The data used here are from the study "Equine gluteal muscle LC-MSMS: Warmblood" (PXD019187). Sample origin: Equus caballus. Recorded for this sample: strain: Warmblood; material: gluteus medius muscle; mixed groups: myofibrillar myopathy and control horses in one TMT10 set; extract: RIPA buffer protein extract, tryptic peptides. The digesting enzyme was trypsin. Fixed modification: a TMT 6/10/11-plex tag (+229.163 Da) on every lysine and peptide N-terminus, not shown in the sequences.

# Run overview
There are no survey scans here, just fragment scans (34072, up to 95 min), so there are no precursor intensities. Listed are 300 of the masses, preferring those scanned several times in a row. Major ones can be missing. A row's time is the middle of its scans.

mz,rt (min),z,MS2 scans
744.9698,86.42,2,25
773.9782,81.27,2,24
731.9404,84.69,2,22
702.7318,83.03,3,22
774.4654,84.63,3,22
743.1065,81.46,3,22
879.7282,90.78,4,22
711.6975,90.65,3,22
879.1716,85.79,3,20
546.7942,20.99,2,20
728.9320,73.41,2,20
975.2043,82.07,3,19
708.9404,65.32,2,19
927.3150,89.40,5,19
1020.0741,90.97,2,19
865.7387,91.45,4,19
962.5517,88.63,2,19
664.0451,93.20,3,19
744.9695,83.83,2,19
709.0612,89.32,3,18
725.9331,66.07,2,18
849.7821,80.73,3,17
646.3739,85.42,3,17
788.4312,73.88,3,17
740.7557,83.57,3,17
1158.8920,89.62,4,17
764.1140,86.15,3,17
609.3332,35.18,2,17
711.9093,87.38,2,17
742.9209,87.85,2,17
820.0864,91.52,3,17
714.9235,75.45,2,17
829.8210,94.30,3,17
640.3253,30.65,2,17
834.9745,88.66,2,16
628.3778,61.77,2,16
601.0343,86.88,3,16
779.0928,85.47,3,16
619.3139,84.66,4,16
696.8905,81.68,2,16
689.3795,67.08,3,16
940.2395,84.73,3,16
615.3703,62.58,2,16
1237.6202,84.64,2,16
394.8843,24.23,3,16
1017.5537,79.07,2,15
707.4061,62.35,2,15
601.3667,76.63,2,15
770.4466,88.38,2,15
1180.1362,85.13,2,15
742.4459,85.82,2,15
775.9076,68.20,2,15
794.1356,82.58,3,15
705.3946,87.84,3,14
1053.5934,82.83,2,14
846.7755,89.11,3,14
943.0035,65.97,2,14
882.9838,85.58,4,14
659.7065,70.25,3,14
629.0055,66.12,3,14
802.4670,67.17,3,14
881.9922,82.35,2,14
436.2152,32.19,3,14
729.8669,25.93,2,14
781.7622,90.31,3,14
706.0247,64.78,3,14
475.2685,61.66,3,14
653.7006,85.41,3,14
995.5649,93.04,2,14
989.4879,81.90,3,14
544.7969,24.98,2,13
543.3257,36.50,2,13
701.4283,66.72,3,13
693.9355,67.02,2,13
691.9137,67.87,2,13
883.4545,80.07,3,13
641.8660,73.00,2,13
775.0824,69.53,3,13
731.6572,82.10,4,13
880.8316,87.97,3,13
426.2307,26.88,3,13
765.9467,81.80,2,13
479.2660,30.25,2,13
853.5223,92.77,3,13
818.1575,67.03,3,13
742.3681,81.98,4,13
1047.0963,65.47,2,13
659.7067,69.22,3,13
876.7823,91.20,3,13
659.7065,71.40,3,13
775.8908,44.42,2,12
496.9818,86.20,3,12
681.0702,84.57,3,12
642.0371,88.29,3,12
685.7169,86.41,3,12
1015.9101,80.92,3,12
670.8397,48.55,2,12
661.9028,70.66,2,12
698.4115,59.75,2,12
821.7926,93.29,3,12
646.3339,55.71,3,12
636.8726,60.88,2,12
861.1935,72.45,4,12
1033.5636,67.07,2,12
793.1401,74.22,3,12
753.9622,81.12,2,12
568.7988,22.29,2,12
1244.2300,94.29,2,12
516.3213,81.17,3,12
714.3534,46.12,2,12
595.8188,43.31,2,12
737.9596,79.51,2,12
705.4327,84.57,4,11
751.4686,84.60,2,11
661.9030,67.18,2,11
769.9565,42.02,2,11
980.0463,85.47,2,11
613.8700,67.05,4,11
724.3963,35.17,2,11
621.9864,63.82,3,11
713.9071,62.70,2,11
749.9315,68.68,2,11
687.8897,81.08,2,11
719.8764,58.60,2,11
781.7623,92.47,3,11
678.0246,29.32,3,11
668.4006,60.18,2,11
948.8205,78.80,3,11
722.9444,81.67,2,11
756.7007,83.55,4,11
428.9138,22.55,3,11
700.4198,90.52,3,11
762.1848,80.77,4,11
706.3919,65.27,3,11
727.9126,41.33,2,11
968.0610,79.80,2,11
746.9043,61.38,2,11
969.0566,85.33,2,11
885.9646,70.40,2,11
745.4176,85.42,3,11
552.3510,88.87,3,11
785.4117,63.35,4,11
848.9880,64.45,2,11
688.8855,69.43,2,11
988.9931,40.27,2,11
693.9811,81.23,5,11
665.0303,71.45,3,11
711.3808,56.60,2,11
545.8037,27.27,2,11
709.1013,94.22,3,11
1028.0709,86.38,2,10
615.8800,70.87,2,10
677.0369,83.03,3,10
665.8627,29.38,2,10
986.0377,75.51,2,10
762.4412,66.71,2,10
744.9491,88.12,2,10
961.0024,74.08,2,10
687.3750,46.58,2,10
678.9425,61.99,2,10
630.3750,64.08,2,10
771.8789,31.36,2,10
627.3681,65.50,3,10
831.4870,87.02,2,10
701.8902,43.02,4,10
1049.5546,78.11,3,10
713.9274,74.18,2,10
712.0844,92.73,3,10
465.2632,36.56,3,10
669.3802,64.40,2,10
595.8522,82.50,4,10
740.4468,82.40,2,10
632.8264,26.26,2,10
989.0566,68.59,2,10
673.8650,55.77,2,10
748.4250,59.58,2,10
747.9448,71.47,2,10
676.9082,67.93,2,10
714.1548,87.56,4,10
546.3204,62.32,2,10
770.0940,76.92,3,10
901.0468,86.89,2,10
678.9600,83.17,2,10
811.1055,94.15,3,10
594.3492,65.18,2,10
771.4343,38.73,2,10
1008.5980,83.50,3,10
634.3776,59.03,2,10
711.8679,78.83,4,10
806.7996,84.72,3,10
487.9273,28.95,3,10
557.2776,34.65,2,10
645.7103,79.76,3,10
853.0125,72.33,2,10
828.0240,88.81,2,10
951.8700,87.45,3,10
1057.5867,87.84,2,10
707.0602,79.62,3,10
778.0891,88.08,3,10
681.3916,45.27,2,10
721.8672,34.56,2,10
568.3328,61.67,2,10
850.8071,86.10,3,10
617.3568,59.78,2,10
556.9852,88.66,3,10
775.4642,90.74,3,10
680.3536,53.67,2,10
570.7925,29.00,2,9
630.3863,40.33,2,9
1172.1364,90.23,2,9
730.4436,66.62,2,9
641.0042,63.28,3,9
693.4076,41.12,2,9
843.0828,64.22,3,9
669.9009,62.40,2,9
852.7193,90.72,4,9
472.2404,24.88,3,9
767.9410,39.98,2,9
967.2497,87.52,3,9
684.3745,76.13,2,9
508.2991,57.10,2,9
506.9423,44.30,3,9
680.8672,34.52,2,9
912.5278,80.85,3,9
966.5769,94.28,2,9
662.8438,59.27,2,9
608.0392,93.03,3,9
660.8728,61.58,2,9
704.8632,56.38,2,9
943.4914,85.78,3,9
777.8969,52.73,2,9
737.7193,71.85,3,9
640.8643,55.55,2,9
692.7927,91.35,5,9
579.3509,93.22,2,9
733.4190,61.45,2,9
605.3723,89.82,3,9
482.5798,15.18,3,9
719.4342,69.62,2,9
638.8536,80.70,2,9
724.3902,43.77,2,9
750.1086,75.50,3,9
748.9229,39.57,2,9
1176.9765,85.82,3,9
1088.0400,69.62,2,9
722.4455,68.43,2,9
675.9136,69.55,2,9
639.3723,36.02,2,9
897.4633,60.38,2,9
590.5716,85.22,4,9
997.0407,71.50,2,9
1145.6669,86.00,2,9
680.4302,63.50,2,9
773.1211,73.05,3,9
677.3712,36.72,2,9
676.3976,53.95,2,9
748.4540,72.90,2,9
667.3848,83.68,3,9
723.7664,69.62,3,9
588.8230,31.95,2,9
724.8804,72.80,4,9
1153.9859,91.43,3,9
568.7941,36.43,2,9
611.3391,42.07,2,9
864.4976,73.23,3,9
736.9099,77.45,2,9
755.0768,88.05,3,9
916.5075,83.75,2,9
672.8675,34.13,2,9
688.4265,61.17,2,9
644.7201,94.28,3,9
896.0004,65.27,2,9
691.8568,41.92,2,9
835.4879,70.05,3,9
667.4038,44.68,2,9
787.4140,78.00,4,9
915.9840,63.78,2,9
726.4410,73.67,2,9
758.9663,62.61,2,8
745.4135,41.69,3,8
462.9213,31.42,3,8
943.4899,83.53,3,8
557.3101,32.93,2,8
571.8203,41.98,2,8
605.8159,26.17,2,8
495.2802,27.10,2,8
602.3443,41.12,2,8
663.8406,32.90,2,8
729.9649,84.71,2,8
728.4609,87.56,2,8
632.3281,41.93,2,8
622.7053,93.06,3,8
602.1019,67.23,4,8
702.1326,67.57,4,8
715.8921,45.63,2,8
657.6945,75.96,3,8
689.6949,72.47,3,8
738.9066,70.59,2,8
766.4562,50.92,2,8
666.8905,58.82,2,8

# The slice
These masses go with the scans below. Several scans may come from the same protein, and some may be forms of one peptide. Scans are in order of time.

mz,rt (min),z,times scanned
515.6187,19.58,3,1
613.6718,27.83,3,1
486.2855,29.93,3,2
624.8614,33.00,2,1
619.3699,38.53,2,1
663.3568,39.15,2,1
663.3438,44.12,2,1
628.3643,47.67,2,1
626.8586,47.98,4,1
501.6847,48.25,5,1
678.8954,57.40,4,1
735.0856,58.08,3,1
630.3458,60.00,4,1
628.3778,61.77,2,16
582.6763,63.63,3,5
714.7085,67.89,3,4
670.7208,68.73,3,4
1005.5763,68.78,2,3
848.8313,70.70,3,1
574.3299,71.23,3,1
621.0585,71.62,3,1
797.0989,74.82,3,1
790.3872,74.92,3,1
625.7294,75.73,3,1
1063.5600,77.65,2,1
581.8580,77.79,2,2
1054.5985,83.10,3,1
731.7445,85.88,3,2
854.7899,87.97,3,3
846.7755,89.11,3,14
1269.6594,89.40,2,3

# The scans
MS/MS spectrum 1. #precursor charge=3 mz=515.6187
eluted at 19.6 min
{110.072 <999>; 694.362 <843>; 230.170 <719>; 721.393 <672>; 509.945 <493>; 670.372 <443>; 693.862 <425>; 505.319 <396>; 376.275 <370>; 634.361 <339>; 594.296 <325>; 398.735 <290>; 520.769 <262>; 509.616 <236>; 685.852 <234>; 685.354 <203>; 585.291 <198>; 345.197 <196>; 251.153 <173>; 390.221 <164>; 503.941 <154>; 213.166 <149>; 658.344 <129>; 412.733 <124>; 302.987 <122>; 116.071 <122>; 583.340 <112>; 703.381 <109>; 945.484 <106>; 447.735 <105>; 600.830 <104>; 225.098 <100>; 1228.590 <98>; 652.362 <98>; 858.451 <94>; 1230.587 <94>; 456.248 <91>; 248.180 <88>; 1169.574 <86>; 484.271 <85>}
Peak identities:
376.275  y1 +K
505.319  y2 +E
634.361  y3 +E
721.393  y4 +S
858.451  y5 +H
945.484  y6 +S
600.830  y8^2+ +RV
345.197  b1 +D
251.153  b2^2+ +R
412.733  b5^2+ +VSH
456.248  b6^2+ +S
520.769  b7^2+ +E
1169.574  b8 +E
585.291  b8^2+
703.381  y4-H2O
484.271  b2-NH3
583.340  b3-NH3
670.372  b4-NH3
447.735  b6-NH3^2+
509.616  precursor-H2O^3+
509.945  precursor-NH3^3+
225.098  SH internal
110.072  immonium H
230.170  whole tag
Top hit: DRVSHSEEK (0.99)
Source protein: Cardiomyopathy-associated protein 5 (CMYA5, A0A3Q2HGQ7)

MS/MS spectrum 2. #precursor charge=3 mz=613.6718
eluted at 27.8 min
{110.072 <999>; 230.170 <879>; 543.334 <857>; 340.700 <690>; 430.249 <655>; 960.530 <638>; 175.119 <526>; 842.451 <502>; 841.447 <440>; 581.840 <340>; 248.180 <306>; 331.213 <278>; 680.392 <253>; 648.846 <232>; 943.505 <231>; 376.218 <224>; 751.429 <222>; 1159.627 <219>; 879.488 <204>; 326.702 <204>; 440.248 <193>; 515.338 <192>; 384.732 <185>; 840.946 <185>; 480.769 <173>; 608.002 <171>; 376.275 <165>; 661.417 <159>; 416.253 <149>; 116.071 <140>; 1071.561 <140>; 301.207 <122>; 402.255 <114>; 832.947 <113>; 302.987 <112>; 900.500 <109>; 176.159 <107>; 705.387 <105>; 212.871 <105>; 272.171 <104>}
Peak identities:
175.119  y1 +R
661.417  y3 +KE
331.213  y3^2+
960.530  y6 +PSD
480.769  y6^2+
1159.627  y8 +AQ
648.846  y9^2+ +H
705.387  y10^2+ +I
301.207  b1 +A
430.249  b2 +E
543.334  b3 +I
680.392  b4 +H
340.700  b4^2+
751.429  b5 +A
376.218  b5^2+
879.488  b6 +Q
440.248  b6^2+
832.947  b11^2+
943.505  y6-NH3
1071.561  y7-NH3
402.255  a2
515.338  a3
608.002  precursor-NH3^3+
110.072  immonium H
230.170  whole tag
Top hit: AEIHAQPSDKER (0.99)
Source protein: Integrin alpha-6 (ITGA6, A0A5F5PUR0)

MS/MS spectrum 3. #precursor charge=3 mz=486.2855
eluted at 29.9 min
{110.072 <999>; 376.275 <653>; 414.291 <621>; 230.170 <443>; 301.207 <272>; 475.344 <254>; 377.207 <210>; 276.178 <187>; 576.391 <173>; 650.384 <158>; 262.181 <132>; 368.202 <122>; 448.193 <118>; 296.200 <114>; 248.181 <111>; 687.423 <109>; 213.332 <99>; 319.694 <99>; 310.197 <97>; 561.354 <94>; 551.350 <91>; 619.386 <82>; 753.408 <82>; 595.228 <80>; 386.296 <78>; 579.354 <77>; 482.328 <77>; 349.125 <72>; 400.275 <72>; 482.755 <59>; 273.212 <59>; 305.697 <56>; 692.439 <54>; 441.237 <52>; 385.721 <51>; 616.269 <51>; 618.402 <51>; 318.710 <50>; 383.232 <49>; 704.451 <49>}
Peak identities:
376.275  y1 +K
475.344  y2 +V
576.391  y3 +T
704.451  y4 +Q
301.207  b1 +A
414.291  b2 +L
551.350  b3 +H
276.178  b3^2+
319.694  b4^2+ +S
753.408  b5 +D
377.207  b5^2+
441.237  b6^2+ +Q
687.423  y4-NH3
368.202  b5-H2O^2+
482.755  b7-H2O^2+
273.212  a1
386.296  a2
110.072  immonium H
230.170  whole tag
Top hit: ALHSDQTVK (0.99)
Source protein: Cardiomyopathy-associated protein 5 (CMYA5, A0A3Q2HGQ7)

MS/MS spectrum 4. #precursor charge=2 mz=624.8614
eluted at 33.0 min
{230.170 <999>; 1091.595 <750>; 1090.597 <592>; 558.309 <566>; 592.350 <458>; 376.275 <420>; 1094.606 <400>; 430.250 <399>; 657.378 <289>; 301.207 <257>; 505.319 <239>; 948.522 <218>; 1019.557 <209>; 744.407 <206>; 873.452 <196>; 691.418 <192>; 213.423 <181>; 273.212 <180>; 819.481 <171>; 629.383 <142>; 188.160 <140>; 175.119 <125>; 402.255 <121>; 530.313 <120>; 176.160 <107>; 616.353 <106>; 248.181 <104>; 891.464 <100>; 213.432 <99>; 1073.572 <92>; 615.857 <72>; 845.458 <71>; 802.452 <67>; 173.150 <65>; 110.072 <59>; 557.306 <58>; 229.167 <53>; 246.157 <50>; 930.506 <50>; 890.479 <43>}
Peak identities:
376.275  y1 +K
505.319  y2 +E
592.350  y3 +S
691.418  y4 +V
819.481  y5 +Q
948.522  y6 +E
301.207  b1 +A
430.250  b2 +E
558.309  b3 +Q
657.378  b4 +V
744.407  b5 +S
873.452  b6 +E
802.452  y5-NH3
930.506  y6-H2O
273.212  a1
402.255  a2
530.313  a3
629.383  a4
845.458  a6
615.857  precursor-H2O^2+
616.353  precursor-NH3^2+
230.170  whole tag
Top hit: AEQVSEK (0.99)
Source protein: Cardiomyopathy-associated protein 5 (CMYA5, A0A3Q2HGQ7)

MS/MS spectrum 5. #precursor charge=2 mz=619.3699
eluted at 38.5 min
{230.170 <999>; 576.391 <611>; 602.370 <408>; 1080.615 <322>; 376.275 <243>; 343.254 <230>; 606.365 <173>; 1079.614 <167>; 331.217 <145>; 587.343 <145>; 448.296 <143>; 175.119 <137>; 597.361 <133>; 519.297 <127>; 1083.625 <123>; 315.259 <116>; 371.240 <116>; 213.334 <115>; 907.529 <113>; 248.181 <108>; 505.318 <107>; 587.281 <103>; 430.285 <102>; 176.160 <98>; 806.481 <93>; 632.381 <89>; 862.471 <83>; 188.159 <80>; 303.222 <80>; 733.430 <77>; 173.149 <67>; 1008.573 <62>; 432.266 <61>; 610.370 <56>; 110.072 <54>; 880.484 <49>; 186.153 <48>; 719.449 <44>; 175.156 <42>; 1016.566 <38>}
Peak identities:
376.275  y1 +K
505.318  y2 +E
606.365  y3 +T
719.449  y4 +I
806.481  y5 +S
907.529  y6 +T
331.217  b1 +T
432.266  b2 +T
519.297  b3 +S
632.381  b4 +I
733.430  b5 +T
862.471  b6 +E
303.222  a1
610.370  precursor-H2O^2+
230.170  whole tag
Top hit: TTSITEK (0.99)
Source protein: Cardiomyopathy-associated protein 5 (CMYA5, A0A3Q2HGQ7)

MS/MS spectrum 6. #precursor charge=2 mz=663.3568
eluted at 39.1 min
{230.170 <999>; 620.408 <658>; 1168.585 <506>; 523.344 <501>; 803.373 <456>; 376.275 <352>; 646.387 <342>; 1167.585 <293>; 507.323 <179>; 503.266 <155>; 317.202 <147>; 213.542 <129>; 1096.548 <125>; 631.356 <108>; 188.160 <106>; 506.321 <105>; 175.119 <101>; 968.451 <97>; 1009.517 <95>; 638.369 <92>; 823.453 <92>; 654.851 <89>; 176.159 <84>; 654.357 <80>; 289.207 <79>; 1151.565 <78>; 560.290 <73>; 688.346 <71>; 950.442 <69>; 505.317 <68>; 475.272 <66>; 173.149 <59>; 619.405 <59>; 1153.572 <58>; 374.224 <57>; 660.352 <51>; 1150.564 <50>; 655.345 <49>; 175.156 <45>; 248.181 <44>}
Peak identities:
376.275  y1 +K
523.344  y2 +F
638.369  y3 +D
823.453  y5 +GQ
1009.517  y7 +GE
317.202  b1 +S
374.224  b2 +G
503.266  b3 +E
560.290  b4 +G
688.346  b5 +Q
803.373  b6 +D
950.442  b7 +F
506.321  y2-NH3
289.207  a1
475.272  a3
660.352  a5
654.357  precursor-H2O^2+
654.851  precursor-NH3^2+
230.170  whole tag
Top hit: SGEGQDFK (0.99)
Source protein: Cardiomyopathy-associated protein 5 (CMYA5, A0A3Q2HGQ7)

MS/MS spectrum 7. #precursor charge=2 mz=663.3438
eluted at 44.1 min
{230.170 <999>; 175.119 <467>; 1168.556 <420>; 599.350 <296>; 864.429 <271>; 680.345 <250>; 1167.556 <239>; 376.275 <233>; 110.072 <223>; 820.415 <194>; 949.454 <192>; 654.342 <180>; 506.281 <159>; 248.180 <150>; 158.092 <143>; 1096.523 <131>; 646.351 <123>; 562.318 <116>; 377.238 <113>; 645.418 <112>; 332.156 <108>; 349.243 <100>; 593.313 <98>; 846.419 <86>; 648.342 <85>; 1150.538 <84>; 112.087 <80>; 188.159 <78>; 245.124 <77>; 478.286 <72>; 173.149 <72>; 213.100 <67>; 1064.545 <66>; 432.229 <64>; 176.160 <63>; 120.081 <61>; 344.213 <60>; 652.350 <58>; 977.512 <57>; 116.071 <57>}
Peak identities:
175.119  y1 +R
646.351  y6
820.415  y8 +SS
949.454  y9 +E
377.238  b1 +F
506.281  b2 +E
593.313  b3 +S
680.345  b4 +S
864.429  b6 +PS
977.512  b7 +I
1064.545  b8 +S
158.092  y1-NH3
245.124  y2-NH3
332.156  y3-NH3
846.419  b6-H2O
349.243  a1
478.286  a2
652.350  a4
654.342  precursor-H2O^2+
112.087  immonium R-NH3
120.081  immonium F
230.170  whole tag
Top hit: FESSPSISSR (0.99)
Source protein: Cardiomyopathy-associated protein 5 (CMYA5, A0A3Q2HGQ7)

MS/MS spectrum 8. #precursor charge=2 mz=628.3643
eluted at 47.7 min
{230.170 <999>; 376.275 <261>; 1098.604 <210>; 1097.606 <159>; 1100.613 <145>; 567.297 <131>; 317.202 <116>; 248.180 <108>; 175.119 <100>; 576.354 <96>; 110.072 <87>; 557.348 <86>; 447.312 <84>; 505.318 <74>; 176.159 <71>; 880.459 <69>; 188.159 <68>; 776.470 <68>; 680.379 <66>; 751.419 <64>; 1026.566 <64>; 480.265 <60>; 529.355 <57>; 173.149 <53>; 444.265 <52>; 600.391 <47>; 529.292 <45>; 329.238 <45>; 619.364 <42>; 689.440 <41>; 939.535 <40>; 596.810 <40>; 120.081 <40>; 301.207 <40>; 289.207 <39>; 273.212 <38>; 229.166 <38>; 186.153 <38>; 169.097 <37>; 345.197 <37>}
Peak identities:
376.275  y1 +K
505.318  y2 +E
576.354  y3 +A
689.440  y4 +L
776.470  y5 +S
939.535  y6 +Y
317.202  b1 +S
480.265  b2 +Y
567.297  b3 +S
680.379  b4 +L
751.419  b5 +A
880.459  b6 +E
289.207  a1
619.364  precursor-H2O^2+
230.170  whole tag
Top hit: SYSLAEK (0.99)
Source protein: Cardiomyopathy-associated protein 5 (CMYA5, A0A3Q2HGQ7)

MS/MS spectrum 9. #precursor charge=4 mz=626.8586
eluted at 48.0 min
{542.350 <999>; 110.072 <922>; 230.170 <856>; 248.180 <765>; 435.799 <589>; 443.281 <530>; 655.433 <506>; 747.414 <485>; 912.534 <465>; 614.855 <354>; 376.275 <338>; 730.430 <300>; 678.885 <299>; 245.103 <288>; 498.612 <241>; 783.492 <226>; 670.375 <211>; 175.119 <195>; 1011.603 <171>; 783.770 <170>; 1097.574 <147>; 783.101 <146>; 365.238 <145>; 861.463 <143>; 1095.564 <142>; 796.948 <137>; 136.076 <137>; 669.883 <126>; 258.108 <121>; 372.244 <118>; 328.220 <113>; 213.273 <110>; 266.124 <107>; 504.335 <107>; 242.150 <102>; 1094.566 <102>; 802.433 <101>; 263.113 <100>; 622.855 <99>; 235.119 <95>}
Peak identities:
376.275  y1 +K
435.799  y3^2+ +HK
614.855  y6^2+ +NED
678.885  y7^2+ +Q
747.414  y8^2+ +H
498.612  y8^3+
796.948  y9^2+ +V
861.463  y10^2+ +E
372.244  b2 +AA
443.281  b3 +A
542.350  b4 +V
655.433  b5 +L
783.492  b6 +Q
912.534  b7 +E
1011.603  b8 +V
669.883  y7-H2O^2+
670.375  y7-NH3^2+
242.150  LQ internal
258.108  QE internal
266.124  HQ internal
110.072  immonium H
230.170  whole tag
Top hit: AAAVLQEVHQNEDHKK (0.99)
Source protein: Cardiomyopathy-associated protein 5 (CMYA5, A0A3Q2HGQ7)

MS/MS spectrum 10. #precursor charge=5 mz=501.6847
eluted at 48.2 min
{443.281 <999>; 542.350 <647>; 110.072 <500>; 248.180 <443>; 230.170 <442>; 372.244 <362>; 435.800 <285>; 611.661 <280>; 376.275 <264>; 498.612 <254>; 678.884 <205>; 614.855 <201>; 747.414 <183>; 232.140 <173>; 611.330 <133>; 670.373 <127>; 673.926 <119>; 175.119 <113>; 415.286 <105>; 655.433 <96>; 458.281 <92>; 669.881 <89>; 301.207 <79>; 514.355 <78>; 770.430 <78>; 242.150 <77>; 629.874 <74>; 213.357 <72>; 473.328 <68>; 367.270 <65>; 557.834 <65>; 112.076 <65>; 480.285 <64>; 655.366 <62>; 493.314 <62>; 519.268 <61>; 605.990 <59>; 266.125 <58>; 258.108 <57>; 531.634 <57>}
Same neutral mass as scan 9, in a different charge state and at about the same time. Recurring here: that scan's b4, b5, y1, y3^2+, y6^2+, y7^2+, y8^2+ and y8^3+.
Peak identities:
376.275  y1 +K
367.270  y2^2+ +K
435.800  y3^2+ +H
493.314  y4^2+ +D
557.834  y5^2+ +E
614.855  y6^2+ +N
678.884  y7^2+ +Q
747.414  y8^2+ +H
498.612  y8^3+
531.634  y9^3+ +V
301.207  b1 +A
372.244  b2 +A
443.281  b3 +A
542.350  b4 +V
655.433  b5 +L
669.881  y7-H2O^2+
670.373  y7-NH3^2+
415.286  a3
514.355  a4
242.150  LQ internal
258.108  QE internal
266.125  HQ internal
110.072  immonium H
230.170  whole tag
Top hit: AAAVLQEVHQNEDHKK (0.99)
Source protein: Cardiomyopathy-associated protein 5 (CMYA5, A0A3Q2HGQ7)

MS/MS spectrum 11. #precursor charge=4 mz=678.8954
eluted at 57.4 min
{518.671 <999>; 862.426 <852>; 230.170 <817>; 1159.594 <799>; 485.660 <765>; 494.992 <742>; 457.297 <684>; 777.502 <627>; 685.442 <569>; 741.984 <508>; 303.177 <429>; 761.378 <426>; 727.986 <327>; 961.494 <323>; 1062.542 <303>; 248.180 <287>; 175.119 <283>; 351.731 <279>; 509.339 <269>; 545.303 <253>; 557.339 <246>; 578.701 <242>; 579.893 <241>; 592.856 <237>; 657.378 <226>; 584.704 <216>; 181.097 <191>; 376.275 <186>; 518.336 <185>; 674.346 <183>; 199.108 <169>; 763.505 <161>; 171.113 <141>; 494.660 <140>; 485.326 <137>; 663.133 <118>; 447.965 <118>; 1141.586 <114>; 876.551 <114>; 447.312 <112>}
Peak identities:
175.119  y1 +R
303.177  y2 +Q
545.303  y4 +LE
674.346  y5 +E
761.378  y6 +S
862.426  y7 +T
961.494  y8 +V
1062.542  y9 +T
1159.594  y10 +P
351.731  b2^2+ +KD
579.893  b4^2+ +VK
685.442  b6^2+ +PN
457.297  b6^3+
741.984  b7^2+ +L
494.992  b7^3+
777.502  b8^2+ +A
518.671  b8^3+
876.551  b10^2+ +PT
584.704  b10^3+
1141.586  y10-H2O
171.113  PT-CO internal
181.097  PT-H2O internal
199.108  PT internal
230.170  whole tag
Top hit: KDVKPNLAPTVTSELEQR (0.99)
Source protein: Cardiomyopathy-associated protein 5 (CMYA5, A0A3Q2HGQ7)

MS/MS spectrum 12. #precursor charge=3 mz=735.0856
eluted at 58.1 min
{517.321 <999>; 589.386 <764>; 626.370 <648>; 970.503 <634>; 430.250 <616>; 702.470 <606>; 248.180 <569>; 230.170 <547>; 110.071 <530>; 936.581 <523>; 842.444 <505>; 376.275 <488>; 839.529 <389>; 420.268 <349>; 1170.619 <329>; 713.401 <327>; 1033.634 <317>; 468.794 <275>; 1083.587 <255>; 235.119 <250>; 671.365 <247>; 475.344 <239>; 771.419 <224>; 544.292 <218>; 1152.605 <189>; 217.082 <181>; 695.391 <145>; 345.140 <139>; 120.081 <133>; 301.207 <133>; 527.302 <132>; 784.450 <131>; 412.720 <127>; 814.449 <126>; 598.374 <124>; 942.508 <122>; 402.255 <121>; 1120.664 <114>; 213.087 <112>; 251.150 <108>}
Peak identities:
376.275  y1 +K
475.344  y2 +V
589.386  y3 +N
702.470  y4 +L
839.529  y5 +H
420.268  y5^2+
936.581  y6 +P
468.794  y6^2+
1033.634  y7 +P
517.321  y7^2+
1120.664  y8 +S
301.207  b1 +A
430.250  b2 +E
527.302  b3 +P
626.370  b4 +V
713.401  b5 +S
842.444  b6 +E
970.503  b7 +Q
1083.587  b8 +L
1170.619  b9 +S
695.391  b5-H2O
1152.605  b9-H2O
402.255  a2
598.374  a4
814.449  a6
942.508  a7
217.082  SE internal
235.119  PH internal
251.150  HL internal
345.140  SEQ internal
110.071  immonium H
230.170  whole tag
Top hit: AEPVSEQLSPPHLNVK (0.99)
Source protein: Cardiomyopathy-associated protein 5 (CMYA5, A0A3Q2HGQ7)

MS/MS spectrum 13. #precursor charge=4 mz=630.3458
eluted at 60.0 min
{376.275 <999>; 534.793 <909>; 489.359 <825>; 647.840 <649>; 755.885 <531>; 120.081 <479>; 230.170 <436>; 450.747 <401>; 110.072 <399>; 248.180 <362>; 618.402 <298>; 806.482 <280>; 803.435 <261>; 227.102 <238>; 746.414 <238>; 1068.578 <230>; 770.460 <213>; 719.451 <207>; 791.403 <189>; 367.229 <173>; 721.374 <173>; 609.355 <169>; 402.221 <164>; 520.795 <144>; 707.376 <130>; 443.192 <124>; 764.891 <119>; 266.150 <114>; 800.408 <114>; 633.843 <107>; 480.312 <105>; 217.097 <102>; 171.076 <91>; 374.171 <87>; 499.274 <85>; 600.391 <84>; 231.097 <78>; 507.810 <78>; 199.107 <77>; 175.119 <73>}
Peak identities:
376.275  y1 +K
489.359  y2 +I
618.402  y3 +E
719.451  y4 +T
806.482  y5 +S
367.229  b1 +H
480.312  b2 +I
609.355  b3 +E
746.414  b4 +H
803.435  b5 +G
402.221  b5^2+
450.747  b6^2+ +P
499.274  b7^2+ +P
1068.578  b8 +A
534.793  b8^2+
647.840  b10^2+ +PE
721.374  b11^2+ +F
764.891  b12^2+ +S
800.408  b13^2+ +A
600.391  y3-H2O
755.885  b12-H2O^2+
791.403  b13-H2O^2+
199.107  PE-CO internal
227.102  PE internal
231.097  TE internal
266.150  PPA internal
374.171  PEF internal
110.072  immonium H
120.081  immonium F
230.170  whole tag
Top hit: HIEHGPPAPEFSALSTEIK (0.99)
Source protein: Cardiomyopathy-associated protein 5 (CMYA5, A0A3Q2HGQ7)

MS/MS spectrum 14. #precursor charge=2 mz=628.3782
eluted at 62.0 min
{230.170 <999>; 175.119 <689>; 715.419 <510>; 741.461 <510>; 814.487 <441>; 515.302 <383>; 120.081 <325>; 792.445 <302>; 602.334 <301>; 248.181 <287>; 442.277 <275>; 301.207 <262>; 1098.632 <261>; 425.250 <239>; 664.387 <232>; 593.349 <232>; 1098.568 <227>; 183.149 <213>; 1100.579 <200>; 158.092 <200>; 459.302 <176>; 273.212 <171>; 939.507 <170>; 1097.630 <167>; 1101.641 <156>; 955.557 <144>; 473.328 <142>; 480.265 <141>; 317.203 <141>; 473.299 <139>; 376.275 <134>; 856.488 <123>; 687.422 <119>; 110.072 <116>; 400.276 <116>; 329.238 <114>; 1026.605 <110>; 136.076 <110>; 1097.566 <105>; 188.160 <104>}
Peak identities:
175.119  y1 +R
442.277  y4 +PIG
741.461  y7 +SLV
856.488  y8 +D
955.557  y9 +V
301.207  b1 +A
400.276  b2 +V
515.302  b3 +D
602.334  b4 +S
715.419  b5 +L
814.487  b6 +V
158.092  y1-NH3
425.250  y4-NH3
273.212  a1
687.422  a5
230.170  whole tag
Top hit: AVDSLVPIGR (0.99)
Source protein: ATP synthase subunit alpha (ATP5F1A, F6XUJ2)
Further peaks fit a co-eluting peptide: SYLAQFAAR, 2+, precursor 628.35. Ions: b2 480.265, b3 593.349, b4 664.387, b5 792.445, b6 939.507

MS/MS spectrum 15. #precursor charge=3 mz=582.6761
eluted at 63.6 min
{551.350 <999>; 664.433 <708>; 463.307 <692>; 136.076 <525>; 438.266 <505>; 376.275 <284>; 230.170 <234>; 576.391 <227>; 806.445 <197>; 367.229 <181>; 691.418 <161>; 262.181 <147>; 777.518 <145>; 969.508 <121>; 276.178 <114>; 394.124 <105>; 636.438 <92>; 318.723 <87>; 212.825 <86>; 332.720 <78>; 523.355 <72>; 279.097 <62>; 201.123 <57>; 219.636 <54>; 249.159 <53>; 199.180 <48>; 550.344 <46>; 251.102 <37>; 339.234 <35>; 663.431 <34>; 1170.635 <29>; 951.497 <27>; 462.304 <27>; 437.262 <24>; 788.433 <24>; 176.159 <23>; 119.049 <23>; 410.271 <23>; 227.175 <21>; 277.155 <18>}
Peak identities:
376.275  y1 +K
463.307  y2 +S
576.391  y3 +L
691.418  y4 +D
806.445  y5 +D
969.508  y6 +Y
367.229  b1 +H
438.266  b2 +A
219.636  b2^2+
551.350  b3 +L
276.178  b3^2+
664.433  b4 +I
332.720  b4^2+
777.518  b5 +I
1170.635  b8 +YDD
788.433  y5-H2O
951.497  y6-H2O
339.234  a1
410.271  a2
523.355  a3
636.438  a4
199.180  LI-CO internal
201.123  LS internal
227.175  LI internal
249.159  IY-CO internal
251.102  YD-CO internal
277.155  IY internal
279.097  YD internal
394.124  YDD internal
136.076  immonium Y
230.170  whole tag
Top hit: HALIIYDDLSK (0.99)
Source protein: ATP synthase subunit alpha (ATP5F1A, F6XUJ2)

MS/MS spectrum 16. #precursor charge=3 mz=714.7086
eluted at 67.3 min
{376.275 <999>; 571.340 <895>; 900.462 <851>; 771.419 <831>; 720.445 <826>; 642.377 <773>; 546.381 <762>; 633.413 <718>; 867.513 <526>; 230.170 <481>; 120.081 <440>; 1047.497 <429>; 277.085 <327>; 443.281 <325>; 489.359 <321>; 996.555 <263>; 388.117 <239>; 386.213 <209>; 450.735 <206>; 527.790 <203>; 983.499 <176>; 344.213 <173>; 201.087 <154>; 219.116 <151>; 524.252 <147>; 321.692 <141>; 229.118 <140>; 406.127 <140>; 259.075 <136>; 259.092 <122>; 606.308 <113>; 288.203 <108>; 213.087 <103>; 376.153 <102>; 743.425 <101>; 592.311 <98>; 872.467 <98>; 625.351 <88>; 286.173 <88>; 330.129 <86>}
Peak identities:
376.275  y1 +K
489.359  y2 +L
546.381  y3 +G
633.413  y4 +S
720.445  y5 +S
867.513  y6 +F
996.555  y7 +E
344.213  b1 +N
443.281  b2 +V
571.340  b3 +Q
642.377  b4 +A
771.419  b5 +E
900.462  b6 +E
1047.497  b7 +M(ox)
625.351  b4-NH3
983.499  b7-CH4SO
743.425  a5
872.467  a6
201.087  AE internal
229.118  VE internal
259.075  EM(ox)-H2O internal
259.092  EE internal
277.085  EM(ox) internal
330.129  AEE internal
376.153  EM(ox)V internal
388.117  EEM(ox)-H2O internal
406.127  EEM(ox) internal
120.081  immonium F
230.170  whole tag
Top hit: NVQAEEM(ox)VEFSSGLK (0.99)
Source protein: ATP synthase subunit alpha (ATP5F1A, F6XUJ2)

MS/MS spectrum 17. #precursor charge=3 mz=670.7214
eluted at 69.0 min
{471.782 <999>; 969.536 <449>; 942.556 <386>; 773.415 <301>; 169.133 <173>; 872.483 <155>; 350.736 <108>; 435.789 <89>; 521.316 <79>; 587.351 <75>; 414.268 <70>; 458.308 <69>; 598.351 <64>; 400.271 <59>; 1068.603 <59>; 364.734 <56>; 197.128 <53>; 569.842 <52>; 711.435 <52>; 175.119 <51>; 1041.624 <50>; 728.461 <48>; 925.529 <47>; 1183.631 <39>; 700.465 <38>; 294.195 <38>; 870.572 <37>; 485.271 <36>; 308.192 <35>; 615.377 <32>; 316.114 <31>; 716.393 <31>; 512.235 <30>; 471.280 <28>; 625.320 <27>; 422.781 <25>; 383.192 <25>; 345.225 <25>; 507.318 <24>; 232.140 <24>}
Peak identities:
175.119  y1 +R
232.140  y2 +G
345.225  y3 +L
458.308  y4 +L
587.351  y5 +E
716.393  y6 +E
773.415  y7 +G
872.483  y8 +V
969.536  y9 +P
485.271  y9^2+
1068.603  y10 +V
1183.631  y11 +D
615.377  b4
308.192  b4^2+
728.461  b5 +I
364.734  b5^2+
414.268  b6^2+ +V
942.556  b7 +D
471.782  b7^2+
1041.624  b8 +V
521.316  b8^2+
569.842  b9^2+ +P
598.351  b4-NH3
711.435  b5-NH3
925.529  b7-NH3
700.465  a5
169.133  VP-CO internal
197.128  VP internal
316.114  GEE internal
383.192  PVGE internal
512.235  PVGEE internal
625.320  PVGEEL internal
Top hit: RTGAIVDVPVGEELLGR (0.99)
Source protein: ATP synthase subunit alpha (ATP5F1A, F6XUJ2)

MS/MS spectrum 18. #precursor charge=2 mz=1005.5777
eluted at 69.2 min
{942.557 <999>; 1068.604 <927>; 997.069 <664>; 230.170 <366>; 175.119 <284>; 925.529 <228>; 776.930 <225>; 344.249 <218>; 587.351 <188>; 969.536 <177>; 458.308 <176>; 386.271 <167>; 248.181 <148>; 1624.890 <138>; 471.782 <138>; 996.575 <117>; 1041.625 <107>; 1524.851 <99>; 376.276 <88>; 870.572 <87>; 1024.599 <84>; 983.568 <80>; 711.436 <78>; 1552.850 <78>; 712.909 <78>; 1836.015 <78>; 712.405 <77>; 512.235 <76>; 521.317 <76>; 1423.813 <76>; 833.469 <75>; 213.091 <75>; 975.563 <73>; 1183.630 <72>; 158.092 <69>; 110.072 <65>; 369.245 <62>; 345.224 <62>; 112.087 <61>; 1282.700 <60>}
The same neutral mass as scan 17, in a different charge state and at about the same time. Recurring here: that scan's b8^2+, y1, y3, y4, y5, y9, y10 and y11.
Peak identities:
175.119  y1 +R
345.224  y3 +LG
458.308  y4 +L
587.351  y5 +E
969.536  y9
1068.604  y10 +V
1183.630  y11 +D
1282.700  y12 +V
1624.890  y16
386.271  b1 +R
942.557  b7
1041.625  b8 +V
521.317  b8^2+
1423.813  b12
712.405  b12^2+
1552.850  b13 +E
776.930  b13^2+
833.469  b14^2+ +L
158.092  y1-NH3
711.436  b5-NH3
925.529  b7-NH3
1024.599  b8-NH3
1524.851  a13
996.575  precursor-H2O^2+
997.069  precursor-NH3^2+
512.235  PVGEE internal
112.087  immonium R-NH3
230.170  whole tag
712.909  b12^2+ iso1
Top hit: RTGAIVDVPVGEELLGR (0.99)
Source protein: ATP synthase subunit alpha (ATP5F1A, F6XUJ2)

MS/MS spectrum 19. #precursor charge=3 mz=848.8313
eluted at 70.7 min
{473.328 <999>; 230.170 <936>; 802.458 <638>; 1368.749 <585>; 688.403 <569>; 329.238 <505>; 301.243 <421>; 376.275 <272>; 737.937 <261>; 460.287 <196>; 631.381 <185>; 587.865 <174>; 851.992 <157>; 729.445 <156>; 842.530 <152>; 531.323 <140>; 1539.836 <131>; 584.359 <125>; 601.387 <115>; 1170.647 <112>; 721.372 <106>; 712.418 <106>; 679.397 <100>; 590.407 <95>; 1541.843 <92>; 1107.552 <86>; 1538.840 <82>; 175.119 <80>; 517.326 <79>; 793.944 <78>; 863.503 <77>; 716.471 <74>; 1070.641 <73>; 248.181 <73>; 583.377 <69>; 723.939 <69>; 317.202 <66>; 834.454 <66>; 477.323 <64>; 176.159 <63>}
Peak identities:
376.275  y1 +K
473.328  y2 +P
601.387  y3 +Q
729.445  y4 +Q
842.530  y5 +L
1070.641  y7 +EV
716.471  b2 +EK
531.323  b5^2+ +PTF
587.865  b6^2+ +L
631.381  b7^2+ +S
688.403  b8^2+ +N
737.937  b9^2+ +V
802.458  b10^2+ +E
851.992  b11^2+ +V
583.377  y3-H2O
584.359  y3-NH3
712.418  y4-NH3
679.397  b8-H2O^2+
793.944  b10-NH3^2+
230.170  whole tag
Top hit: EKPTFLSNVEVLQQPK (0.99)
Source protein: Cardiomyopathy-associated protein 5 (CMYA5, A0A3Q2HGQ7)

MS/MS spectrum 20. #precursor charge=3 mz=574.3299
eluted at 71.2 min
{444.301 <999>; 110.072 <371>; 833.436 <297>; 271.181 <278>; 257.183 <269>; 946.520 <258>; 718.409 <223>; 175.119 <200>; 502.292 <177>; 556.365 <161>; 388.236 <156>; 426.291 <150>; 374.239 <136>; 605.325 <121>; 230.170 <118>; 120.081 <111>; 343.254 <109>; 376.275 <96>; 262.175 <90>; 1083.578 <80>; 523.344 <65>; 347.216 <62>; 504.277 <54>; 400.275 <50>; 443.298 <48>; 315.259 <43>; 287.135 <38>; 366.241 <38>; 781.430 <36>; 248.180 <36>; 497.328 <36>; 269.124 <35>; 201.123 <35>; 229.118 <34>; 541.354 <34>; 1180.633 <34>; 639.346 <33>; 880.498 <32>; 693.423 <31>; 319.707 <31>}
Peak identities:
175.119  y1 +R
504.277  y4 +SLE
605.325  y5 +T
718.409  y6 +L
833.436  y7 +D
946.520  y8 +L
1083.578  y9 +H
1180.633  y10 +P
639.346  y11^2+ +P
343.254  b1 +L
444.301  b2 +T
541.354  b3 +P
388.236  b5^2+ +PH
502.292  b7^2+ +LD
287.135  y2-NH3
426.291  b2-H2O
523.344  b3-H2O
315.259  a1
201.123  SL internal
229.118  LD internal
110.072  immonium H
230.170  whole tag
Top hit: LTPPHLDLTSLER (0.99)
Source protein: Cardiomyopathy-associated protein 5 (CMYA5, A0A3Q2HGQ7)

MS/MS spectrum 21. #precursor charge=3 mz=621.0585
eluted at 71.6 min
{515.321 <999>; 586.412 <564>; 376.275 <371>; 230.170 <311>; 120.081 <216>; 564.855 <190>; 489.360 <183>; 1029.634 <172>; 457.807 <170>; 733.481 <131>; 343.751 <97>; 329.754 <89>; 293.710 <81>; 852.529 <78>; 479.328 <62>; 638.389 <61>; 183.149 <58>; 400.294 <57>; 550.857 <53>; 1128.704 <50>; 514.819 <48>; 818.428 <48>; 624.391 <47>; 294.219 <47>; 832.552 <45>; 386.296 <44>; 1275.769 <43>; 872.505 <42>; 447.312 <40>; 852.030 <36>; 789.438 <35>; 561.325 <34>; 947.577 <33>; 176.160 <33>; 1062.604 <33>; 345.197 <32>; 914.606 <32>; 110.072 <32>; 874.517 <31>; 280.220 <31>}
Peak identities:
376.275  y1 +K
489.360  y2 +L
586.412  y3 +P
293.710  y3^2+
733.481  y4 +F
832.552  y5 +V
947.577  y6 +D
1062.604  y7 +D
294.219  b1^2+ +K
343.751  b2^2+ +V
400.294  b3^2+ +I
914.606  b4 +D
457.807  b4^2+
1029.634  b5 +D
515.321  b5^2+
1128.704  b6 +V
564.855  b6^2+
1275.769  b7 +F
638.389  b7^2+
120.081  immonium F
230.170  whole tag
Top hit: KVIDDVFPLK (0.99)
Source protein: Cardiomyopathy-associated protein 5 (CMYA5, A0A3Q2HGQ7)

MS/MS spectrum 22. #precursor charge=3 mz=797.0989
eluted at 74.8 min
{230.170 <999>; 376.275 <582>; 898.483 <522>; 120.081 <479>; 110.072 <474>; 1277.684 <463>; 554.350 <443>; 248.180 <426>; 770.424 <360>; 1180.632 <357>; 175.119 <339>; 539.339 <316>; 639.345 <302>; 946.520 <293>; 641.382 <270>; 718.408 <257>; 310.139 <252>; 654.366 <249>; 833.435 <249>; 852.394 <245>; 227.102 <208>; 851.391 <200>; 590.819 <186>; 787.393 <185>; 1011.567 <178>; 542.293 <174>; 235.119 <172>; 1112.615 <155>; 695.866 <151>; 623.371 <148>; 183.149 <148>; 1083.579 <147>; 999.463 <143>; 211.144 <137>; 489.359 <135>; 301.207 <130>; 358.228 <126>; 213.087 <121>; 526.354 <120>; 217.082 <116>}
Compared with scan 20, this peptide measures about 668.31 Da heavier. Recurring here: scan 20's y1, y6, y7, y8, y9, y10 and y11^2+. Shifted by that mass: scan 20's b1 to 1011.567 (b8 here), b2 to 1112.615 (b9 here).
Peak identities:
175.119  y1 +R
718.408  y6
833.435  y7 +D
946.520  y8 +L
1083.579  y9 +H
542.293  y9^2+
1180.632  y10 +P
590.819  y10^2+
1277.684  y11 +P
639.345  y11^2+
301.207  b1 +A
358.228  b2 +G
554.350  b4 +PV
641.382  b5 +S
770.424  b6 +E
898.483  b7 +Q
1011.567  b8 +L
1112.615  b9 +T
623.371  b5-H2O
526.354  a4
217.082  SE internal
235.119  PH internal
110.072  immonium H
230.170  whole tag
Top hit: AGPVSEQLTPPHLDLTSLER (0.99)
Source protein: Cardiomyopathy-associated protein 5 (CMYA5, A0A3Q2HGQ7)

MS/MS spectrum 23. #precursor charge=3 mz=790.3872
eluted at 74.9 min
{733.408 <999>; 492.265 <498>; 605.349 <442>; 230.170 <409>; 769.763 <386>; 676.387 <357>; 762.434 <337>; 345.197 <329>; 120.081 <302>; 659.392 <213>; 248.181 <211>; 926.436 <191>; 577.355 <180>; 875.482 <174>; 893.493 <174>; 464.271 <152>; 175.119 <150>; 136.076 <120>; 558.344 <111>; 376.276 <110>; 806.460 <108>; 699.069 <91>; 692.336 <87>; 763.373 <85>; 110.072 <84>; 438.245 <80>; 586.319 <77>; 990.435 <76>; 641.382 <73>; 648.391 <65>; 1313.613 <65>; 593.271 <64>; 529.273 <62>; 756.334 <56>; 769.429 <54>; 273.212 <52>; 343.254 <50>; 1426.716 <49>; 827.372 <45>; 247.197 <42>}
Peak identities:
175.119  y1 +R
593.271  y5
756.334  y6 +Y
827.372  y7 +A
990.435  y8 +Y
343.254  b1 +I
558.344  b4 +SGA
659.392  b5 +T
806.460  b6 +F
893.493  b7 +S
529.273  y5-CH4SO
692.336  y6-CH4SO
763.373  y7-CH4SO
926.436  y8-CH4SO
1313.613  y13-CH4SO
641.382  b5-H2O
875.482  b7-H2O
120.081  immonium F
136.076  immonium Y
230.170  whole tag
Top hit: ISGATFSVGSGSVYAYGVM(ox)DR (0.99)
Source protein: Proteasome subunit beta (PSMB5, A0A5F5Q1R3)

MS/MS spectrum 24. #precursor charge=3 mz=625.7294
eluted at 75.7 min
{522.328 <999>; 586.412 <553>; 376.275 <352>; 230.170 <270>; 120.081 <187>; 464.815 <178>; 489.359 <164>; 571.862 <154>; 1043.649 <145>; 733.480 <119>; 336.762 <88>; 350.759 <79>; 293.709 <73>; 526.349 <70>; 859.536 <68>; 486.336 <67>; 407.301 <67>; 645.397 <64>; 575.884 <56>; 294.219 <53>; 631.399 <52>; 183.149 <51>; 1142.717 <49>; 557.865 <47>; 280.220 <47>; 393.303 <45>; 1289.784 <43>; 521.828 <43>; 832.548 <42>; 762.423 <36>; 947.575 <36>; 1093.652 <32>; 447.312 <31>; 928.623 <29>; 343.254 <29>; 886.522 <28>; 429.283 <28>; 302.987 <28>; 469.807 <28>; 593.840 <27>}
Peak identities:
376.275  y1 +K
489.359  y2 +L
586.412  y3 +P
293.709  y3^2+
733.480  y4 +F
832.548  y5 +V
947.575  y6 +D
294.219  b1^2+ +K
350.759  b2^2+ +I
407.301  b3^2+ +I
928.623  b4 +D
464.815  b4^2+
1043.649  b5 +D
522.328  b5^2+
1142.717  b6 +V
571.862  b6^2+
1289.784  b7 +F
645.397  b7^2+
120.081  immonium F
230.170  whole tag
Top hit: KIIDDVFPLK (0.99)
Source protein: Cardiomyopathy-associated protein 5 (CMYA5, A0A3Q2HGQ7)

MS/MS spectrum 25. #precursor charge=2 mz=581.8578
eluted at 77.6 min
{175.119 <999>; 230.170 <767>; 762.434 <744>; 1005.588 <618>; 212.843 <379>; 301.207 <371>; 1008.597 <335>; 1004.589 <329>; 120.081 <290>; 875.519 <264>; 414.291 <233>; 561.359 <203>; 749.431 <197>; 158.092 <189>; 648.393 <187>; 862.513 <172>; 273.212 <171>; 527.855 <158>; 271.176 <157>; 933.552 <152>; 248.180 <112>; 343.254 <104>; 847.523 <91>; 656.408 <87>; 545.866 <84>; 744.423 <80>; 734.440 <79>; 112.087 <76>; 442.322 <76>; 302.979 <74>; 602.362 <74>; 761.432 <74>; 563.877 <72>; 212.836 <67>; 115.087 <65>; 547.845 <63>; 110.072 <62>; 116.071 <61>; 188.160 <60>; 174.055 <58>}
Peak identities:
175.119  y1 +R
602.362  y5
749.431  y6 +F
862.513  y7 +L
301.207  b1 +A
414.291  b2 +L
561.359  b3 +F
648.393  b4 +S
762.434  b5 +N
875.519  b6 +L
158.092  y1-NH3
271.176  y2-NH3
744.423  b5-H2O
273.212  a1
734.440  a5
847.523  a6
112.087  immonium R-NH3
120.081  immonium F
230.170  whole tag
Top hit: ALFSNLLR (0.99)
Source protein: Mitochondrial potassium channel ATP-binding subunit (ABCB8, A0A3Q2HRH4)

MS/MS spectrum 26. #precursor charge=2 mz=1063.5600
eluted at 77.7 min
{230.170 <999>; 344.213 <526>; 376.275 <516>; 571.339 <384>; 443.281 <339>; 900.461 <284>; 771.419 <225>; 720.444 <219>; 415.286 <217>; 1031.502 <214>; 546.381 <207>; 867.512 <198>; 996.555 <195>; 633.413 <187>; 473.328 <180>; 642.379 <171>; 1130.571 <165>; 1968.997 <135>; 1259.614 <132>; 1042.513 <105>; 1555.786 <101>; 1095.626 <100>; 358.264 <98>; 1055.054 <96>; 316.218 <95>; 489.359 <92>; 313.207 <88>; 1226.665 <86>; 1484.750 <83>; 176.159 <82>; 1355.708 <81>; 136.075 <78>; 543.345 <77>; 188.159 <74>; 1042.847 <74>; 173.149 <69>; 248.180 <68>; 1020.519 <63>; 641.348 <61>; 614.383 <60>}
Relative to scan 16, this peptide measures about 16.00 Da lighter. Recurring here: scan 16's b6, y1, y2, y3, y4, y5, y6 and y7. Shifted by that mass: scan 16's b7 to 1031.502.
Peak identities:
376.275  y1 +K
489.359  y2 +L
546.381  y3 +G
633.413  y4 +S
720.444  y5 +S
867.512  y6 +F
996.555  y7 +E
1095.626  y8 +V
1226.665  y9 +M
1355.708  y10 +E
1484.750  y11 +E
1555.786  y12 +A
344.213  b1 +N
443.281  b2 +V
571.339  b3 +Q
642.379  b4 +A
771.419  b5 +E
900.461  b6 +E
1031.502  b7 +M
1130.571  b8 +V
1259.614  b9 +E
358.264  y1-H2O
316.218  a1
415.286  a2
543.345  a3
614.383  a4
1055.054  precursor-NH3^2+
230.170  whole tag
Top hit: NVQAEEMVEFSSGLK (0.99)
Source protein: ATP synthase subunit alpha (ATP5F1A, F6XUJ2)

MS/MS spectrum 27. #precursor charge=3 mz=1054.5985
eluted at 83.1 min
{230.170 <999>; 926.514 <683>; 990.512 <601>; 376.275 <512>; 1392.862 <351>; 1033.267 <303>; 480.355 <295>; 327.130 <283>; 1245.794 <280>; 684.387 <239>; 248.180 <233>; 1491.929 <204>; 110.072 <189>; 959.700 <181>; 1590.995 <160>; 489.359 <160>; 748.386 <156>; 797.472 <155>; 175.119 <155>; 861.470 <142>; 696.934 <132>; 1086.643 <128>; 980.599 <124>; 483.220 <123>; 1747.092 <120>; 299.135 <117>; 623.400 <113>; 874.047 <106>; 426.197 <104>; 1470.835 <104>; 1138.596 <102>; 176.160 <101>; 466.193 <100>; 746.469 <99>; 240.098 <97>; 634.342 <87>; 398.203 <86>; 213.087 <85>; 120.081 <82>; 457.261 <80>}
Peak identities:
376.275  y1 +K
489.359  y2 +I
959.700  y4 +KL
480.355  y4^2+
1245.794  y7 +GND
623.400  y7^2+
1392.862  y8 +F
696.934  y8^2+
1491.929  y9 +V
746.469  y9^2+
1590.995  y10 +V
1747.092  y12 +GV
874.047  y12^2+
980.599  y14^2+ +NV
1086.643  y16^2+ +PD
634.342  b4
748.386  b5 +N
861.470  b6 +L
990.512  b7 +E
457.261  b3-CH4SO
684.387  b5-CH4SO
797.472  b6-CH4SO
926.514  b7-CH4SO
1138.596  b9-CH4SO
1033.267  precursor-CH4SO^3+
213.087  PD internal
327.130  PDN internal
426.197  PDNV internal
483.220  PDNVG internal
120.081  immonium F
230.170  whole tag
Top hit: GM(ox)SLNLEPDNVGVVVFGNDKLIK (0.99)
Source protein: ATP synthase subunit alpha (ATP5F1A, F6XUJ2)

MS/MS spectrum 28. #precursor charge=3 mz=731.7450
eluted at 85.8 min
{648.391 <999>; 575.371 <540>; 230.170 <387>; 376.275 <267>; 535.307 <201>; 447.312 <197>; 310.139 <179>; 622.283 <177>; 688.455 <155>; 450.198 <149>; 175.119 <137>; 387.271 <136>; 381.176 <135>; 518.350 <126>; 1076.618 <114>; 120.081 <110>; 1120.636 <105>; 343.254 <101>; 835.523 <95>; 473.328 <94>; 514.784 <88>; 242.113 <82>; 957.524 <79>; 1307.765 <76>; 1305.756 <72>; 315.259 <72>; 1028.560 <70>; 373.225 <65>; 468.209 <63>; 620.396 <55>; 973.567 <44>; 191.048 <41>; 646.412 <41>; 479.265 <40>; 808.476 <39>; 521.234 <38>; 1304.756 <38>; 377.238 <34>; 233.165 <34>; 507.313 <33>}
Peak identities:
376.275  y1 +K
447.312  y2 +A
518.350  y3 +A
575.371  y4 +G
688.455  y5 +L
835.523  y6 +F
535.307  b3 +ASF
648.391  b4 +L
957.524  b7 +PPD
1028.560  b8 +A
507.313  a3
620.396  a4
310.139  PPD internal
381.176  PPDA internal
468.209  PPDAS internal
120.081  immonium F
230.170  whole tag
Top hit: ASFLPPDASATAFLGAAK (0.99)
Source protein: Cardiomyopathy-associated protein 5 (CMYA5, A0A3Q2HGQ7)
Further peaks fit a co-eluting peptide: IFGVTTLDIVR, 2+, precursor 731.94. Ions: y1 175.119, y3 387.271, b4 646.412, y9 973.567, b8 1076.618, y10 1120.636

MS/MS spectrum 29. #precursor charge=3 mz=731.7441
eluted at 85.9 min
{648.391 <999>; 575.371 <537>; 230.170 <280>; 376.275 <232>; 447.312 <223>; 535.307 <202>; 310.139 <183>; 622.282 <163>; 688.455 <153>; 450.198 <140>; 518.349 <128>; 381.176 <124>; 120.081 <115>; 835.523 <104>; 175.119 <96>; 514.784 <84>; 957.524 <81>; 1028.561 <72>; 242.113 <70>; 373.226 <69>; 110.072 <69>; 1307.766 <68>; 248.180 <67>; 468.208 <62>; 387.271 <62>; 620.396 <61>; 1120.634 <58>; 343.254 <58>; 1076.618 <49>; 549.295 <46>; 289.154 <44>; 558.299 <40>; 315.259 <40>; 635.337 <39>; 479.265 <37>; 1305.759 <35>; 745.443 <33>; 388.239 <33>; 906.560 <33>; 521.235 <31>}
The same precursor as scan 28 and at about the same time. The peaks in common include that scan's b7, b8, y1, y2, y3, y4, y5 and y6.
Peak identities:
376.275  y1 +K
447.312  y2 +A
518.349  y3 +A
575.371  y4 +G
688.455  y5 +L
835.523  y6 +F
906.560  y7 +A
388.239  b2 +AS
535.307  b3 +F
648.391  b4 +L
745.443  b5 +P
957.524  b7 +PD
1028.561  b8 +A
620.396  a4
310.139  PPD internal
381.176  PPDA internal
468.208  PPDAS internal
120.081  immonium F
230.170  whole tag
Top hit: ASFLPPDASATAFLGAAK (0.99)
Source protein: Cardiomyopathy-associated protein 5 (CMYA5, A0A3Q2HGQ7)

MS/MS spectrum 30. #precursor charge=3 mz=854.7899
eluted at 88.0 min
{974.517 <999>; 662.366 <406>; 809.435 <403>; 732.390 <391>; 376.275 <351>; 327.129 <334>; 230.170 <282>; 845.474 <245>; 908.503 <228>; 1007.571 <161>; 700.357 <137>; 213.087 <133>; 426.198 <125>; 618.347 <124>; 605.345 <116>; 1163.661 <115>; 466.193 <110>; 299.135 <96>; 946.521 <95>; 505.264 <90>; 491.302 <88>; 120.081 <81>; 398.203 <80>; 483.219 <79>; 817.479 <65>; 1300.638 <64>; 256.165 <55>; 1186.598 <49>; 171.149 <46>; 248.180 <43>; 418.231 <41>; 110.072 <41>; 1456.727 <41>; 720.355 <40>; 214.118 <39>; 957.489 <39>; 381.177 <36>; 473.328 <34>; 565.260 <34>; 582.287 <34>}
Peak identities:
376.275  y1 +K
491.302  y2 +D
605.345  y3 +N
662.366  y4 +G
809.435  y5 +F
908.503  y6 +V
1007.571  y7 +V
1163.661  y9 +GV
418.231  b2 +GM
505.264  b3 +S
618.347  b4 +L
732.390  b5 +N
845.474  b6 +L
974.517  b7 +E
1186.598  b9 +PD
1300.638  b10 +N
1456.727  b12 +VG
957.489  b7-NH3
817.479  a6
946.521  a7
213.087  PD internal
214.118  NV internal
256.165  VGV internal
327.129  PDN internal
426.198  PDNV internal
483.219  PDNVG internal
582.287  PDNVGV internal
120.081  immonium F
230.170  whole tag
Top hit: GMSLNLEPDNVGVVVFGNDK (0.99)
Source protein: ATP synthase subunit alpha (ATP5F1A, F6XUJ2)

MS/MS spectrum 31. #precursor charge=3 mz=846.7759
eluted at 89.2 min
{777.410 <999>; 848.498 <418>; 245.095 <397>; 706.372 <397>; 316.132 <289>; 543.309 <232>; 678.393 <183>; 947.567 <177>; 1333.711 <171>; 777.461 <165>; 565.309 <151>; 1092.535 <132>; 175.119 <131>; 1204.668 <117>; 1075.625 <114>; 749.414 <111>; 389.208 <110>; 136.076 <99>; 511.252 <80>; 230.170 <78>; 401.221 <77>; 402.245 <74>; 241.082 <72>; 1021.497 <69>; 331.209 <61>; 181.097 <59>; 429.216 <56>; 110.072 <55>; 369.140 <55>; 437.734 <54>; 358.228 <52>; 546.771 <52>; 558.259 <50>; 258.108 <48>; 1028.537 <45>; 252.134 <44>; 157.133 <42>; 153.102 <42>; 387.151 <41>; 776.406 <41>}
Peak identities:
175.119  y1 +R
331.209  y3 +GV
402.245  y4 +A
565.309  y5 +Y
678.393  y6 +I
777.461  y7 +V
848.498  y8 +A
947.567  y9 +V
1075.625  y10 +Q
1204.668  y11 +E
1333.711  y12 +E
358.228  b1 +Q
543.309  b3 +GQ
706.372  b4 +Y
777.410  b5 +A
1021.497  b7 +PM(ox)
1092.535  b8 +A
1028.537  b8-CH4SO
749.414  a5
245.095  PM(ox) internal
258.108  EQ internal
316.132  APM(ox) internal
369.140  EEQ-H2O internal
387.151  EEQ internal
429.216  PM(ox)AI internal
558.259  PM(ox)AIE internal
136.076  immonium Y
230.170  whole tag
Top hit: QGQYAPM(ox)AIEEQVAVIYAGVR (0.99)
Source protein: ATP synthase subunit alpha (ATP5F1A, F6XUJ2)

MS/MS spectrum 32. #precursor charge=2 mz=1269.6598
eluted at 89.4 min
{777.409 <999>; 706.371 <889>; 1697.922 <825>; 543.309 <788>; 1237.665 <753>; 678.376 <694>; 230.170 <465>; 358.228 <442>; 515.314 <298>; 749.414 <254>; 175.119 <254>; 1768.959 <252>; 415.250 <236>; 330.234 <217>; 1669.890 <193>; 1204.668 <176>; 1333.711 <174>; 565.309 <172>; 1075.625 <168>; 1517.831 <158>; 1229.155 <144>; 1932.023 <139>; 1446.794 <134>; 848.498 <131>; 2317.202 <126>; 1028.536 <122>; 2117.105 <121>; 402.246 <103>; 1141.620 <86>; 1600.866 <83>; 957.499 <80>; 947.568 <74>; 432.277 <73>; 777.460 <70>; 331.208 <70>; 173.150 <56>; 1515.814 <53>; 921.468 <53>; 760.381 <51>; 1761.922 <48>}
The same neutral mass as scan 31, at another charge and at about the same time. The peaks in common include scan 31's y4, y5, y7, y8, y9, y10, y11 and y12.
Peak identities:
175.119  y1 +R
331.208  y3 +GV
402.246  y4 +A
565.309  y5 +Y
777.460  y7 +VI
848.498  y8 +A
947.568  y9 +V
1075.625  y10 +Q
1204.668  y11 +E
1333.711  y12 +E
1446.794  y13 +I
1517.831  y14 +A
1761.922  y16 +PM(ox)
358.228  b1 +Q
415.250  b2 +G
543.309  b3 +Q
706.371  b4 +Y
777.409  b5 +A
1600.866  y15-CH4SO
1697.922  y16-CH4SO
1768.959  y17-CH4SO
1932.023  y18-CH4SO
2117.105  y20-CH4SO
760.381  b5-NH3
957.499  b7-CH4SO
1028.536  b8-CH4SO
1141.620  b9-CH4SO
330.234  a1
515.314  a3
678.376  a4
749.414  a5
1237.665  precursor-CH4SO^2+
230.170  whole tag
Top hit: QGQYAPM(ox)AIEEQVAVIYAGVR (0.99)
Source protein: ATP synthase subunit alpha (ATP5F1A, F6XUJ2)

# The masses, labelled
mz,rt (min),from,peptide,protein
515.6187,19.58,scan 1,DRVSHSEEK,CMYA5
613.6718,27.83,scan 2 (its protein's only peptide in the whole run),AEIHAQPSDKER,ITGA6 (rests on one peptide)
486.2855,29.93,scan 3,ALHSDQTVK,CMYA5
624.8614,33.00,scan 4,AEQVSEK,CMYA5
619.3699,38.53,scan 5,TTSITEK,CMYA5
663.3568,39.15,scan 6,SGEGQDFK,CMYA5
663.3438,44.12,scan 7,FESSPSISSR,CMYA5
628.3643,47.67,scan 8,SYSLAEK,CMYA5
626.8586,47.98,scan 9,AAAVLQEVHQNEDHKK,CMYA5
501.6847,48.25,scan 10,AAAVLQEVHQNEDHKK,CMYA5
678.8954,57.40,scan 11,KDVKPNLAPTVTSELEQR,CMYA5
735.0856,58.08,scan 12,AEPVSEQLSPPHLNVK,CMYA5
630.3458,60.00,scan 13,HIEHGPPAPEFSALSTEIK,CMYA5
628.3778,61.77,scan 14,AVDSLVPIGR,ATP5F1A
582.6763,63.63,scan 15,HALIIYDDLSK,ATP5F1A
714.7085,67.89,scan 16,NVQAEEM(ox)VEFSSGLK,ATP5F1A
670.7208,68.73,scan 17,RTGAIVDVPVGEELLGR,ATP5F1A
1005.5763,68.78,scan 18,RTGAIVDVPVGEELLGR,ATP5F1A
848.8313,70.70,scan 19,EKPTFLSNVEVLQQPK,CMYA5
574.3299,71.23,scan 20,LTPPHLDLTSLER,CMYA5
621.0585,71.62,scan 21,KVIDDVFPLK,CMYA5
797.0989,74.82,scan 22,AGPVSEQLTPPHLDLTSLER,CMYA5
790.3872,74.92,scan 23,ISGATFSVGSGSVYAYGVM(ox)DR,PSMB5
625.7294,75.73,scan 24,KIIDDVFPLK,CMYA5
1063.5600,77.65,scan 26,NVQAEEMVEFSSGLK,ATP5F1A
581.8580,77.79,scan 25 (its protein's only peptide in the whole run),ALFSNLLR,ABCB8 (rests on one peptide)
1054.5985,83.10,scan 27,GM(ox)SLNLEPDNVGVVVFGNDKLIK,ATP5F1A
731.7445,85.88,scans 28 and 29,ASFLPPDASATAFLGAAK,CMYA5
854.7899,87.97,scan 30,GMSLNLEPDNVGVVVFGNDK,ATP5F1A
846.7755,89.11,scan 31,QGQYAPM(ox)AIEEQVAVIYAGVR,ATP5F1A
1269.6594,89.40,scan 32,QGQYAPM(ox)AIEEQVAVIYAGVR,ATP5F1A

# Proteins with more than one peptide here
- Scans 1, 3, 4, 5, 6, 7, 8, 9, 10, 11, 12, 13, 19, 20, 21, 22, 24, 28 and 29: 17 peptides of Cardiomyopathy-associated protein 5 (CMYA5, A0A3Q2HGQ7). These scans cover residues 380-397, 475-501, 575-590, 923-932, 1024-1033, 1567-1584, 1641-1659, 1762-1771, 2146-2154, 2579-2602, 2788-2794, 2835-2850, 2913-2919 and 2987-2995 of its 4311 residues.
- Scans 14, 15, 16, 17, 18, 26, 27, 30, 31 and 32: 7 peptides of ATP synthase subunit alpha (ATP5F1A, F6XUJ2). These scans cover residues 89-126, 133-149, 195-204, 306-316 and 473-493 of its 553 residues.